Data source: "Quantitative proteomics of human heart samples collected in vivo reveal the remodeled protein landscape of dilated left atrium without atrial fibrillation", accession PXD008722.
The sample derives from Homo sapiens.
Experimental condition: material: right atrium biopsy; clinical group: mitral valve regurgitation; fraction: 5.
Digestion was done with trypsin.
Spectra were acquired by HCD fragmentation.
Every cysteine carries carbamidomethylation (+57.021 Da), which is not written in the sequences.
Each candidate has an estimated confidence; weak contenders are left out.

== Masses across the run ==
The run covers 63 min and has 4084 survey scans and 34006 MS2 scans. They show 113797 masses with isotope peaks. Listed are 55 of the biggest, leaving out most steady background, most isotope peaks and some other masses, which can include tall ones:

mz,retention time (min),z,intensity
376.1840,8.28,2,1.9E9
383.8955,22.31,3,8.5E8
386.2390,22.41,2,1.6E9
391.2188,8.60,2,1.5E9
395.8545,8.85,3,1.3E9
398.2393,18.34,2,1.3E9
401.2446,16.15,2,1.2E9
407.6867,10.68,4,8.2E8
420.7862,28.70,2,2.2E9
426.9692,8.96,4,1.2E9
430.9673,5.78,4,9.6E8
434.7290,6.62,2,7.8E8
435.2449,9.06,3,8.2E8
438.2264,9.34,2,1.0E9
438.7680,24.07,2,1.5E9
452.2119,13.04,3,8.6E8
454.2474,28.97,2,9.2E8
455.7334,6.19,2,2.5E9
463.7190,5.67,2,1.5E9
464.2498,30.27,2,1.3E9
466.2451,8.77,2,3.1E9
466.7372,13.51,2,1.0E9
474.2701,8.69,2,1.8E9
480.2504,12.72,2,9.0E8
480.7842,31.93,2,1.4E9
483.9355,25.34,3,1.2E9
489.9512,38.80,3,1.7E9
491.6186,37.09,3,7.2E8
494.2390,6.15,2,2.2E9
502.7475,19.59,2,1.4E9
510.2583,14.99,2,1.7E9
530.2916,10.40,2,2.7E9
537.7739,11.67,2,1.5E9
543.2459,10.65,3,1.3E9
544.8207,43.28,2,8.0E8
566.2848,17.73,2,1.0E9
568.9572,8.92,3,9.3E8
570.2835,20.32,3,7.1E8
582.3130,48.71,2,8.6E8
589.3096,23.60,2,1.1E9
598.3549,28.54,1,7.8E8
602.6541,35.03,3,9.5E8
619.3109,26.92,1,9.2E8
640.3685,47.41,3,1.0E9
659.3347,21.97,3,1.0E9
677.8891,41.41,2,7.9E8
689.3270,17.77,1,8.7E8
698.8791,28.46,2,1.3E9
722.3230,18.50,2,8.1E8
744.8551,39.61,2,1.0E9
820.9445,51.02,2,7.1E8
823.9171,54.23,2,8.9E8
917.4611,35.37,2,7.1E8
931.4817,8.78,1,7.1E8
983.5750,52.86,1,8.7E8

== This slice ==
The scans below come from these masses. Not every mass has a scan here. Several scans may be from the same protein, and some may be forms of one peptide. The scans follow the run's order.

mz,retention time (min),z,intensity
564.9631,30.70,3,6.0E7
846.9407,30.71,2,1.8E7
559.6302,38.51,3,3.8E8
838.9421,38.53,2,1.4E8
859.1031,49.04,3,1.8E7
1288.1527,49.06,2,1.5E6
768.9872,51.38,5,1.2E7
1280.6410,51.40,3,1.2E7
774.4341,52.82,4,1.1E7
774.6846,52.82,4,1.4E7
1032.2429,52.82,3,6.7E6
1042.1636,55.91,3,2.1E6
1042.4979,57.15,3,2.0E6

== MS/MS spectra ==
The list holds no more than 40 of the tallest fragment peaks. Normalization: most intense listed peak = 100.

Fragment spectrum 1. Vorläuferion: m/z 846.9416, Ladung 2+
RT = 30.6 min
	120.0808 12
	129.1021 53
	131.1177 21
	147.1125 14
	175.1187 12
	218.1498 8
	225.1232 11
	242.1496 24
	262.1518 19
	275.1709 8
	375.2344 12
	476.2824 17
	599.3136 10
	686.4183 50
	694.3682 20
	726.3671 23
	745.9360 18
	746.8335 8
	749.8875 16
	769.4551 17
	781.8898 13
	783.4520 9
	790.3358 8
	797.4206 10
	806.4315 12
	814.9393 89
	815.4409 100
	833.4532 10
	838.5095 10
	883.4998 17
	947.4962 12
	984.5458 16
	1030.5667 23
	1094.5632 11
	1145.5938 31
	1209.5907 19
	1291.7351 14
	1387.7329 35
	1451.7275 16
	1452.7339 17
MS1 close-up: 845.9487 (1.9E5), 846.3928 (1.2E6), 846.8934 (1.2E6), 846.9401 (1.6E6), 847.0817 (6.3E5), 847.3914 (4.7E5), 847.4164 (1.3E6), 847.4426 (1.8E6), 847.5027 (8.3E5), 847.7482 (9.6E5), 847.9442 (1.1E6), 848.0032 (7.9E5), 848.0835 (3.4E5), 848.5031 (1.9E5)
What each peak is:
- 175.1187: y(1) +R
- 262.1518: y(2) +S
- 375.2344: y(3) +I
- 476.2824: y(4) +T
- 686.4183: y(6) +PL
- 833.4532: y(7) +M[+15.9949]
- 947.4962: y(8) +N
- 1094.5632: y(9) +F
- 1209.5907: y(10) +D
- 1451.7275: y(13) +GGK
- 726.3671: y(13)^2+
- 242.1496: b(2) +LQ
- 599.3136: b(6)
- 769.4551: y(7)-CH4SO
- 815.4409: y(7)-H2O
- 883.4998: y(8)-CH4SO
- 1030.5667: y(9)-CH4SO
- 1145.5938: y(10)-CH4SO
- 1387.7329: y(13)-CH4SO
- 694.3682: y(13)-CH4SO^2+
- 781.8898: y(14)-NH3^2+
- 225.1232: b(2)-NH3
- 814.9393: parent-CH4SO^2+
- 120.0808: F immonium
- 1452.7339: y(13) isotope
Top candidate: LQGGKDFNM[+15.9949]PLTISR - 99%
Protein: LIM domain-binding protein 3 (LDB3, O75112)

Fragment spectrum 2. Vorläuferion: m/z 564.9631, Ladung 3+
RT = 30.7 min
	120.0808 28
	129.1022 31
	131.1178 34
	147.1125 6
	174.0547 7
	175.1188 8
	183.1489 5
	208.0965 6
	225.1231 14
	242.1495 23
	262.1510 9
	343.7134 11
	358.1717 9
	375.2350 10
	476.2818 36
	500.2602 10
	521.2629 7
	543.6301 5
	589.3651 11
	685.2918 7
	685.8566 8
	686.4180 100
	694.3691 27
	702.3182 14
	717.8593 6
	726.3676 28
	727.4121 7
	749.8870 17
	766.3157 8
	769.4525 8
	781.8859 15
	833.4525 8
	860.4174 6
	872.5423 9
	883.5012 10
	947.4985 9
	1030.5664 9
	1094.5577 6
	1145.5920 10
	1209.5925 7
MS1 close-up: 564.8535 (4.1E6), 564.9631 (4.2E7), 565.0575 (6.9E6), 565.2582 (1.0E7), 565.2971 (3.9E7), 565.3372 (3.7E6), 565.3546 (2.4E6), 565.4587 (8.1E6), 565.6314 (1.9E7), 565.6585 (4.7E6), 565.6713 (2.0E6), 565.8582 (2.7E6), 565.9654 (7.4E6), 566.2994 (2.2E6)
The same neutral mass as scan 1, at another charge and at about the same time. Shared peaks include that scan's y(3), y(4), y(6), y(7), y(8), y(9), y(10) and y(13)^2+.
What each peak is:
- 175.1188: y(1) +R
- 262.1510: y(2) +S
- 375.2350: y(3) +I
- 476.2818: y(4) +T
- 589.3651: y(5) +L
- 686.4180: y(6) +P
- 343.7134: y(6)^2+
- 833.4525: y(7) +M[+15.9949]
- 947.4985: y(8) +N
- 1094.5577: y(9) +F
- 1209.5925: y(10) +D
- 726.3676: y(13)^2+ +GGK
- 242.1495: b(2) +LQ
- 860.4174: b(8)
- 769.4525: y(7)-CH4SO
- 883.5012: y(8)-CH4SO
- 1030.5664: y(9)-CH4SO
- 1145.5920: y(10)-CH4SO
- 694.3691: y(13)-CH4SO^2+
- 717.8593: y(13)-NH3^2+
- 781.8859: y(14)-NH3^2+
- 225.1231: b(2)-NH3
- 543.6301: parent-CH4SO^3+
- 358.1717: int. GGKD
- 120.0808: F immonium
Top candidate: LQGGKDFNM[+15.9949]PLTISR - 99%
Protein: LIM domain-binding protein 3 (LDB3, O75112)

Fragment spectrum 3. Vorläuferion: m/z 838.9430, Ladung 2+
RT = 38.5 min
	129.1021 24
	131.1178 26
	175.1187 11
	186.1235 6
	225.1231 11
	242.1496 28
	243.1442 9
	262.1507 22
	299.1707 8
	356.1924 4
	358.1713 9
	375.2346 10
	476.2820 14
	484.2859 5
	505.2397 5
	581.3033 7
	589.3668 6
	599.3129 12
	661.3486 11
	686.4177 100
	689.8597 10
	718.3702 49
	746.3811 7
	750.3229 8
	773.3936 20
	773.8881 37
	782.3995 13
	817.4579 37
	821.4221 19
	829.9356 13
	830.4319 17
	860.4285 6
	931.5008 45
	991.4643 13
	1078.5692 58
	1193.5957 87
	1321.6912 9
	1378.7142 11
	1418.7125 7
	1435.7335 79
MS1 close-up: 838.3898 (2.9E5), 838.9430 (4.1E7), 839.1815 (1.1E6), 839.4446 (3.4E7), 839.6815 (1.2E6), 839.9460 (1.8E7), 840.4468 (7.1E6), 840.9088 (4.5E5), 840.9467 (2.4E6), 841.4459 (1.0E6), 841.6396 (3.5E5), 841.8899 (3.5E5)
Compared with scan 2, the neutral mass is about 16.00 Da lighter. The peaks in common include scan 2's b(2), b(8), y(1), y(2), y(3), y(4), y(5) and y(6). Shifted by that mass, divided by the ion's charge: that scan's y(7) to 817.4579, y(8) to 931.5008, y(9) to 1078.5692, y(10) to 1193.5957, y(13)^2+ to 718.3702.
What each peak is:
- 175.1187: y(1) +R
- 262.1507: y(2) +S
- 375.2346: y(3) +I
- 476.2820: y(4) +T
- 589.3668: y(5) +L
- 686.4177: y(6) +P
- 817.4579: y(7) +M
- 931.5008: y(8) +N
- 1078.5692: y(9) +F
- 1193.5957: y(10) +D
- 1321.6912: y(11) +K
- 661.3486: y(11)^2+
- 1378.7142: y(12) +G
- 689.8597: y(12)^2+
- 1435.7335: y(13) +G
- 718.3702: y(13)^2+
- 782.3995: y(14)^2+ +Q
- 242.1496: b(2) +LQ
- 299.1707: b(3) +G
- 356.1924: b(4) +G
- 484.2859: b(5) +K
- 599.3129: b(6) +D
- 746.3811: b(7) +F
- 860.4285: b(8) +N
- 991.4643: b(9) +M
- 1418.7125: y(13)-NH3
- 773.3936: y(14)-H2O^2+
- 773.8881: y(14)-NH3^2+
- 225.1231: b(2)-NH3
- 581.3033: b(6)-H2O
- 829.9356: parent-H2O^2+
- 830.4319: parent-NH3^2+
- 186.1235: int. GK
- 243.1442: int. GGK
- 358.1713: int. GGKD
- 505.2397: int. KDFN
Top candidate: LQGGKDFNMPLTISR - 99%
Protein: LIM domain-binding protein 3 (LDB3, O75112)

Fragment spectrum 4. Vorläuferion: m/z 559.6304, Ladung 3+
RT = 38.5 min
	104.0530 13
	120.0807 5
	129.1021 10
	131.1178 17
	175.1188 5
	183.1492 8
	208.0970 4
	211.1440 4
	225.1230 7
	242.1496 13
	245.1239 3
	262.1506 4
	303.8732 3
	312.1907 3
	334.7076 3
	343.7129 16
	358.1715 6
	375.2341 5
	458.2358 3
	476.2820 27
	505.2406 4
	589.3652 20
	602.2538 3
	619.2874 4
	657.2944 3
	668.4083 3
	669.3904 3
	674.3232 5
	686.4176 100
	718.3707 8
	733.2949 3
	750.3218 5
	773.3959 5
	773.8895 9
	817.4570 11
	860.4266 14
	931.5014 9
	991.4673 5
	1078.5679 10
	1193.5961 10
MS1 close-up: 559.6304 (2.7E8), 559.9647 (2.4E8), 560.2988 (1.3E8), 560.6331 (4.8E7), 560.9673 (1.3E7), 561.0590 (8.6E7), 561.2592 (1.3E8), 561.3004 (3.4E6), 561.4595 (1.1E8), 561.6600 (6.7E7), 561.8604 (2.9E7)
The same neutral mass as scan 3, in a different charge state and at about the same time. The peaks in common include scan 3's y(4), y(5), y(6), y(7), y(8), y(9), y(10) and y(13)^2+.
What each peak is:
- 175.1188: y(1) +R
- 262.1506: y(2) +S
- 375.2341: y(3) +I
- 476.2820: y(4) +T
- 589.3652: y(5) +L
- 686.4176: y(6) +P
- 343.7129: y(6)^2+
- 817.4570: y(7) +M
- 931.5014: y(8) +N
- 1078.5679: y(9) +F
- 1193.5961: y(10) +D
- 718.3707: y(13)^2+ +GGK
- 242.1496: b(2) +LQ
- 860.4266: b(8)
- 991.4673: b(9) +M
- 245.1239: y(2)-NH3
- 668.4083: y(6)-H2O
- 669.3904: y(6)-NH3
- 334.7076: y(6)-H2O^2+
- 773.3959: y(14)-H2O^2+
- 773.8895: y(14)-NH3^2+
- 225.1230: b(2)-NH3
- 183.1492: int. PL-CO
- 211.1440: int. PL
- 312.1907: int. PLT
- 358.1715: int. GGKD
- 505.2406: int. KDFN
- 104.0530: M immonium
- 120.0807: F immonium
Top candidate: LQGGKDFNMPLTISR - 99%
Protein: LIM domain-binding protein 3 (LDB3, O75112)

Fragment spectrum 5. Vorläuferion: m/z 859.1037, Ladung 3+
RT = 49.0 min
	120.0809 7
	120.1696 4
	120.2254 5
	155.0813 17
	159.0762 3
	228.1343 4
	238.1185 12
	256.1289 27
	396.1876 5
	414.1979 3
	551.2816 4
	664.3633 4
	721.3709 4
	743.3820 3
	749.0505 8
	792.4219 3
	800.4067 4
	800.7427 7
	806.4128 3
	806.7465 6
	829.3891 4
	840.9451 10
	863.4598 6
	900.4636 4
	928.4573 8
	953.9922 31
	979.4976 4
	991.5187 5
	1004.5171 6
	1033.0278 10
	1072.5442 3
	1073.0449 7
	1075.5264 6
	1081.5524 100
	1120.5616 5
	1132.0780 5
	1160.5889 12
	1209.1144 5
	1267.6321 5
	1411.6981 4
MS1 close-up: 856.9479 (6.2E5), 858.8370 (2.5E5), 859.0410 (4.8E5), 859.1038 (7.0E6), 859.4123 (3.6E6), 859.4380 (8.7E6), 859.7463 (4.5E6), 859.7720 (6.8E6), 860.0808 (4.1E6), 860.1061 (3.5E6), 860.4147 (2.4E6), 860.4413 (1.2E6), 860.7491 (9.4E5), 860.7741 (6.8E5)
What each peak is:
- 979.4976: y(9)
- 1411.6981: y(13)
- 840.9451: y(15)^2+ +LR
- 953.9922: y(17)^2+ +PE
- 1004.5171: y(18)^2+ +T
- 1033.0278: y(19)^2+ +G
- 1081.5524: y(20)^2+ +P
- 1132.0780: y(21)^2+ +T
- 1160.5889: y(22)^2+ +G
- 1209.1144: y(23)^2+ +P
- 806.4128: y(23)^3+
- 159.0762: b(2) +AS
- 256.1289: b(3) +P
- 414.1979: b(5) +GT
- 1072.5442: y(20)-H2O^2+
- 1073.0449: y(20)-NH3^2+
- 238.1185: b(3)-H2O
- 396.1876: b(5)-H2O
- 228.1343: a(3)
- 155.0813: int. PG
- 120.0809: F immonium
- 806.7465: y(23)^3+ isotope
Top candidate: ASPGTPGTPELRPTFSPAFSRPSAF - 90%
Protein: LIM domain-binding protein 3 (LDB3, O75112)

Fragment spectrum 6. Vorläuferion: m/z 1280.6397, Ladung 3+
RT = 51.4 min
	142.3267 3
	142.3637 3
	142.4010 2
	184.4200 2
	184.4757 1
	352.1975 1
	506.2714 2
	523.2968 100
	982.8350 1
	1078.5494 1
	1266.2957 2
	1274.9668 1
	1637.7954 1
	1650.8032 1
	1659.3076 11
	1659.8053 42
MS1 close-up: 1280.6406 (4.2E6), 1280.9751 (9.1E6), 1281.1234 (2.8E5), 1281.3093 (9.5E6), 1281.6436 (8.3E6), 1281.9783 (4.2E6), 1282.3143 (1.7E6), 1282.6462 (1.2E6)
What each peak is:
- 523.2968: y(5)
- 1659.3076: b(33)^2+
- 352.1975: y(3)-NH3
- 506.2714: y(5)-NH3
- 1650.8032: b(33)-NH3^2+
- 1274.9668: parent-NH3^3+
- 1659.8053: b(33)^2+ isotope
Top candidate: ASPGTPGTPELRPTFSPAFSRPSAFSSLAEASDPGPPR - 60%; other - 40%
Protein: LIM domain-binding protein 3 (LDB3, O75112), if the peptide is right

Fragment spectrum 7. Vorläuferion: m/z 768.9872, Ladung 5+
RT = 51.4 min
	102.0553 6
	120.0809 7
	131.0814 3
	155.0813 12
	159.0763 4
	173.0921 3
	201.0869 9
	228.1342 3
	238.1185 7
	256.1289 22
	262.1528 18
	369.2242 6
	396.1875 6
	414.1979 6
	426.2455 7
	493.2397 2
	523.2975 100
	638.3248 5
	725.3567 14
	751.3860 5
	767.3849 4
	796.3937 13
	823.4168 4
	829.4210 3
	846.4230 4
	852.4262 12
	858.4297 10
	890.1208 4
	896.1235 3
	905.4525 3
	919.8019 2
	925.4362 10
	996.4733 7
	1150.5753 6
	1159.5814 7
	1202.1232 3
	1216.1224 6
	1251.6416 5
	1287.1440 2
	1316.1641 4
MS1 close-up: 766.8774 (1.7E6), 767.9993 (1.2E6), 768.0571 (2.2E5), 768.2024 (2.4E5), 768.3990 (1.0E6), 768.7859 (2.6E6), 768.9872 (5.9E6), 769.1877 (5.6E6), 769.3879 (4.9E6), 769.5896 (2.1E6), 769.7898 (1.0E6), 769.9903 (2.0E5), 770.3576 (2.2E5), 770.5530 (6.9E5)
What each peak is:
- 369.2242: y(3) +PPR
- 426.2455: y(4) +G
- 523.2975: y(5) +P
- 262.1528: y(5)^2+
- 638.3248: y(6) +D
- 725.3567: y(7) +S
- 796.3937: y(8) +A
- 925.4362: y(9) +E
- 996.4733: y(10) +A
- 159.0763: b(2) +AS
- 256.1289: b(3) +P
- 414.1979: b(5) +GT
- 751.3860: b(22)^3+
- 238.1185: b(3)-H2O
- 396.1875: b(5)-H2O
- 493.2397: b(6)-H2O
- 131.0814: a(2)
- 228.1342: a(3)
- 155.0813: int. PG
- 173.0921: int. AE-CO
- 201.0869: int. AE
- 102.0553: E immonium
- 120.0809: F immonium
Top candidate: ASPGTPGTPELRPTFSPAFSRPSAFSSLAEASDPGPPR selected as M+1 - 90%
Protein: LIM domain-binding protein 3 (LDB3, O75112)

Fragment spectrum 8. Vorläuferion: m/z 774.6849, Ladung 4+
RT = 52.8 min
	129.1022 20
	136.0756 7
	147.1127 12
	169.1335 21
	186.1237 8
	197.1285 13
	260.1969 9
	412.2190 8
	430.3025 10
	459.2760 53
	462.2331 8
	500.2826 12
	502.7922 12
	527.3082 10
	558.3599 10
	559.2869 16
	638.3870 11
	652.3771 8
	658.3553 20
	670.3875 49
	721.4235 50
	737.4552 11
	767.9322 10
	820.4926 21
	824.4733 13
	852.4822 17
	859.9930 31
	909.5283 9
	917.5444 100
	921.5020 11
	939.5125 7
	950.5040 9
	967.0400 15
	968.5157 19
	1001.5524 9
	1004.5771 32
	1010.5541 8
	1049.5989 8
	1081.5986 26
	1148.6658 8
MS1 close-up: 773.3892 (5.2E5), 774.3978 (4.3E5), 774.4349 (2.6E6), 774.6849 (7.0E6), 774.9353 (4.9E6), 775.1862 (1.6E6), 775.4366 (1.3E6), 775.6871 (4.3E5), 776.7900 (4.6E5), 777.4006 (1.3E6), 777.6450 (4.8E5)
What each peak is:
- 147.1127: y(1) +K
- 260.1969: y(2) +I
- 430.3025: y(4) +AV
- 558.3599: y(5) +Q
- 721.4235: y(6) +Y
- 820.4926: y(7) +V
- 917.5444: y(8) +P
- 459.2760: y(8)^2+
- 1004.5771: y(9) +S
- 502.7922: y(9)^2+
- 186.1237: b(2) +GK
- 500.2826: b(6)
- 670.3875: b(8) +GL
- 968.5157: b(12)
- 1081.5986: b(13) +L
- 767.9322: b(17)^2+
- 859.9930: b(19)^2+ +LA
- 909.5283: b(20)^2+ +V
- 967.0400: b(21)^2+ +D
- 1010.5541: b(22)^2+ +S
- 129.1022: y(1)-H2O
- 652.3771: b(8)-H2O
- 950.5040: b(12)-H2O
- 1001.5524: b(22)-H2O^2+
- 169.1335: int. PV-CO
- 197.1285: int. PV
- 412.2190: int. PGGSL
- 462.2331: int. VYQA
- 559.2869: int. PVYQA
- 638.3870: int. PIKDLA
- 658.3553: int. PVYQAV
- 136.0756: Y immonium
Top candidate: GKASGVGLPGGSLPIKDLAVDSASPVYQAVIK selected as M+1 - 99%
Protein: LIM domain-binding protein 3 (LDB3, O75112)

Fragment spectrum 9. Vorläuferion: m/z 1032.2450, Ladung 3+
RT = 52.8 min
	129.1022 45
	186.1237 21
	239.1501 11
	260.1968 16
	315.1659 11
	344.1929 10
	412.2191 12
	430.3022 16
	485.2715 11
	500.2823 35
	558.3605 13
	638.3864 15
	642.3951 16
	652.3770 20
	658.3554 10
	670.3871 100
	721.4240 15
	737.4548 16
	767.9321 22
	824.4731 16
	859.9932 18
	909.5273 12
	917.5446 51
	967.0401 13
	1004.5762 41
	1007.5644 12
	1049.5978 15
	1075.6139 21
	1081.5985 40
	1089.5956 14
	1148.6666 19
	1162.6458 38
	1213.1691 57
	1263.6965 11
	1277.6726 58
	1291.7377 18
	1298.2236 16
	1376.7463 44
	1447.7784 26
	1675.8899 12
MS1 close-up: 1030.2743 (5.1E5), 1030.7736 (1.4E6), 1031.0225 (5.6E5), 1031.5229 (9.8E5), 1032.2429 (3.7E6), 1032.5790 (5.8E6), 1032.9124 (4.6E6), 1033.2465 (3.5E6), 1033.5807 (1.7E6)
What each peak is:
- 260.1968: y(2) +IK
- 430.3022: y(4) +AV
- 558.3605: y(5) +Q
- 721.4240: y(6) +Y
- 917.5446: y(8) +PV
- 1004.5762: y(9) +S
- 1075.6139: y(10) +A
- 1162.6458: y(11) +S
- 1277.6726: y(12) +D
- 1376.7463: y(13) +V
- 1447.7784: y(14) +A
- 1675.8899: y(16) +DL
- 1007.5644: y(19)^2+ +PIK
- 1213.1691: y(24)^2+
- 1298.2236: y(26)^2+ +GL
- 186.1237: b(2) +GK
- 344.1929: b(4) +AS
- 500.2823: b(6) +GV
- 670.3871: b(8) +GL
- 1081.5985: b(13)
- 1291.7377: b(15) +PI
- 767.9321: b(17)^2+ +KD
- 859.9932: b(19)^2+ +LA
- 909.5273: b(20)^2+ +V
- 967.0401: b(21)^2+ +D
- 1089.5956: b(24)^2+ +SAS
- 129.1022: y(1)-H2O
- 239.1501: b(3)-H2O
- 652.3770: b(8)-H2O
- 642.3951: a(8)
- 315.1659: int. ASGV
- 412.2191: int. PGGSL
- 638.3864: int. PIKDLA
- 658.3554: int. PVYQAV
Top candidate: GKASGVGLPGGSLPIKDLAVDSASPVYQAVIK - 99%
Protein: LIM domain-binding protein 3 (LDB3, O75112)

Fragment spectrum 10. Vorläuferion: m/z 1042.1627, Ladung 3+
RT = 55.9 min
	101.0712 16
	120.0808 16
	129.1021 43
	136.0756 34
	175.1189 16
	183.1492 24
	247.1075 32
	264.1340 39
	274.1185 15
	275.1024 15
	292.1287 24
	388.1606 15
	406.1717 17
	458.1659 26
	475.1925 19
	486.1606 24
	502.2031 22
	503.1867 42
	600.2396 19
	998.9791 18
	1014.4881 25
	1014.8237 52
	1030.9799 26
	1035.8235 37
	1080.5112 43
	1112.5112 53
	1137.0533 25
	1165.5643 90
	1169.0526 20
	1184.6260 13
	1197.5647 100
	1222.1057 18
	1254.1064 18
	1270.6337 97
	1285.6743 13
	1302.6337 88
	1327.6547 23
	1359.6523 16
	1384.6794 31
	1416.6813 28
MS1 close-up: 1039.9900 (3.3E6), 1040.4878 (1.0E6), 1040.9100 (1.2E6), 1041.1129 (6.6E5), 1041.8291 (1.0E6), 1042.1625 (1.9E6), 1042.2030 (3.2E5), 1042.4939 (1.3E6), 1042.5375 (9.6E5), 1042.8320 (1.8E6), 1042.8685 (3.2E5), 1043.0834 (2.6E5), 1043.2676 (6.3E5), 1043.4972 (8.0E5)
What each peak is:
- 175.1189: y(1) +R
- 1030.9799: y(17)^2+
- 1112.5112: y(18)^2+ +Y
- 1169.0526: y(19)^2+ +L
- 1197.5647: y(20)^2+ +G
- 1254.1064: y(21)^2+ +I
- 1302.6337: y(22)^2+ +P
- 1359.6523: y(23)^2+ +N
- 1416.6813: y(24)^2+ +N
- 292.1287: b(2) +QY
- 406.1717: b(3) +N
- 998.9791: b(17)^2+
- 1080.5112: y(18)-CH4SO^2+
- 1137.0533: y(19)-CH4SO^2+
- 1165.5643: y(20)-CH4SO^2+
- 1222.1057: y(21)-CH4SO^2+
- 1270.6337: y(22)-CH4SO^2+
- 1327.6547: y(23)-CH4SO^2+
- 1384.6794: y(24)-CH4SO^2+
- 274.1185: b(2)-H2O
- 275.1024: b(2)-NH3
- 388.1606: b(3)-H2O
- 502.2031: b(4)-H2O
- 503.1867: b(4)-NH3
- 600.2396: b(5)-NH3
- 101.0712: a(1)
- 264.1340: a(2)
- 1035.8235: parent-H2O^3+
- 136.0756: Y immonium
Top candidate: QYNNPIGLYSAETLREM[+15.9949]AQMYQMSLR selected as M+1 - 45%; QYNNPIGLYSAETLREMAQM[+15.9949]YQMSLR selected as M+1 - 35%; QYNNPIGLYSAETLREMAQMYQM[+15.9949]SLR selected as M+1 - 10%
These differ only in where the modification sits.
Protein: LIM domain-binding protein 3 (LDB3, O75112)

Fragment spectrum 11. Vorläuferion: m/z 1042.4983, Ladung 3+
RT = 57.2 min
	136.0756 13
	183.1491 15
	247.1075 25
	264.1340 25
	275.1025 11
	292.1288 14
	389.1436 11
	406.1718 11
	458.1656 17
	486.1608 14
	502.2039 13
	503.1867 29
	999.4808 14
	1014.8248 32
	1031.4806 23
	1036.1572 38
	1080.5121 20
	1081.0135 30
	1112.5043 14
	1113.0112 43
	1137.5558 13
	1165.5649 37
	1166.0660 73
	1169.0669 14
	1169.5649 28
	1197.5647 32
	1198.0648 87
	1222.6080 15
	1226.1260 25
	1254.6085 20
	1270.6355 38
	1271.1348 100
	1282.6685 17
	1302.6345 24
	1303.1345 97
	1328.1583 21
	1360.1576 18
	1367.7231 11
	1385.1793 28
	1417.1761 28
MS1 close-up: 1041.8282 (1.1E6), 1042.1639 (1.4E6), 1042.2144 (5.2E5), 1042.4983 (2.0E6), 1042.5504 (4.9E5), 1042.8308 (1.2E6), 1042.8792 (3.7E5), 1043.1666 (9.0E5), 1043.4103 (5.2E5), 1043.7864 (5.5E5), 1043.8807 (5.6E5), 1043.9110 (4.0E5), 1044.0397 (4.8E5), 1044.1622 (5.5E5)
What each peak is:
- 1112.5043: y(18)^2+
- 1197.5647: y(20)^2+ +GL
- 1302.6345: y(22)^2+ +PI
- 292.1288: b(2) +QY
- 406.1718: b(3) +N
- 1080.5121: y(18)-CH4SO^2+
- 1165.5649: y(20)-CH4SO^2+
- 1270.6355: y(22)-CH4SO^2+
- 275.1025: b(2)-NH3
- 389.1436: b(3)-NH3
- 502.2039: b(4)-H2O
- 503.1867: b(4)-NH3
- 264.1340: a(2)
- 1036.1572: parent-NH3^3+
- 136.0756: Y immonium
- 1081.0135: y(18)-CH4SO^2+ isotope
- 1113.0112: y(18)^2+ isotope
- 1166.0660: y(20)-CH4SO^2+ isotope
- 1198.0648: y(20)^2+ isotope
- 1271.1348: y(22)-CH4SO^2+ isotope
- 1303.1345: y(22)^2+ isotope
Top candidate: QYNNPIGLYSAETLREMAQM[+15.9949]YQMSLR selected as M+2 - 20%; QYNNPIGLYSAETLREMAQ[+0.9840]MYQM[+15.9949]SLR selected as M+1 - 15%; QYNNPIGLYSAETLREMAQMYQ[+0.9840]M[+15.9949]SLR selected as M+1 - 10%; QYNNPIGLYSAETLREM[+15.9949]AQMYQMSLR selected as M+2 - 5%; other - 50%
Protein: LIM domain-binding protein 3 (LDB3, O75112), if the peptide is right

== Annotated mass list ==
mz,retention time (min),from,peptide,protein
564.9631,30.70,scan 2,LQGGKDFNM[+15.9949]PLTISR,LDB3
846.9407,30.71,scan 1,LQGGKDFNM[+15.9949]PLTISR,LDB3
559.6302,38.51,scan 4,LQGGKDFNMPLTISR,LDB3
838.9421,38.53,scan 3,LQGGKDFNMPLTISR,LDB3
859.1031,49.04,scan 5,ASPGTPGTPELRPTFSPAFSRPSAF,LDB3
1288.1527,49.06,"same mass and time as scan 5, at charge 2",ASPGTPGTPELRPTFSPAFSRPSAF,LDB3
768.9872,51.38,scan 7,ASPGTPGTPELRPTFSPAFSRPSAFSSLAEASDPGPPR selected as M+1,LDB3
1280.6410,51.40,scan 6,ASPGTPGTPELRPTFSPAFSRPSAFSSLAEASDPGPPR (uncertain),"LDB3, if the peptide is right"
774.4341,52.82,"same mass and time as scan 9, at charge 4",GKASGVGLPGGSLPIKDLAVDSASPVYQAVIK,LDB3
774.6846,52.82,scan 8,GKASGVGLPGGSLPIKDLAVDSASPVYQAVIK selected as M+1,LDB3
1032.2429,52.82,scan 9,GKASGVGLPGGSLPIKDLAVDSASPVYQAVIK,LDB3
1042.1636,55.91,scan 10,QYNNPIGLYSAETLREM[+15.9949]AQMYQMSLR selected as M+1 (site uncertain),LDB3
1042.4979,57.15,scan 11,QYNNPIGLYSAETLREMAQM[+15.9949]YQMSLR selected as M+2 (only a guess),"LDB3, if the peptide is right"

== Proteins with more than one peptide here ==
- Scans 1, 2, 3, 4, 5, 7, 8, 9 and 10: 5 peptides of LIM domain-binding protein 3 (LDB3, O75112). These scans cover residues 17-31, 128-165 and 194-251 of its 727 residues. Scans 6 and 11 may belong here too.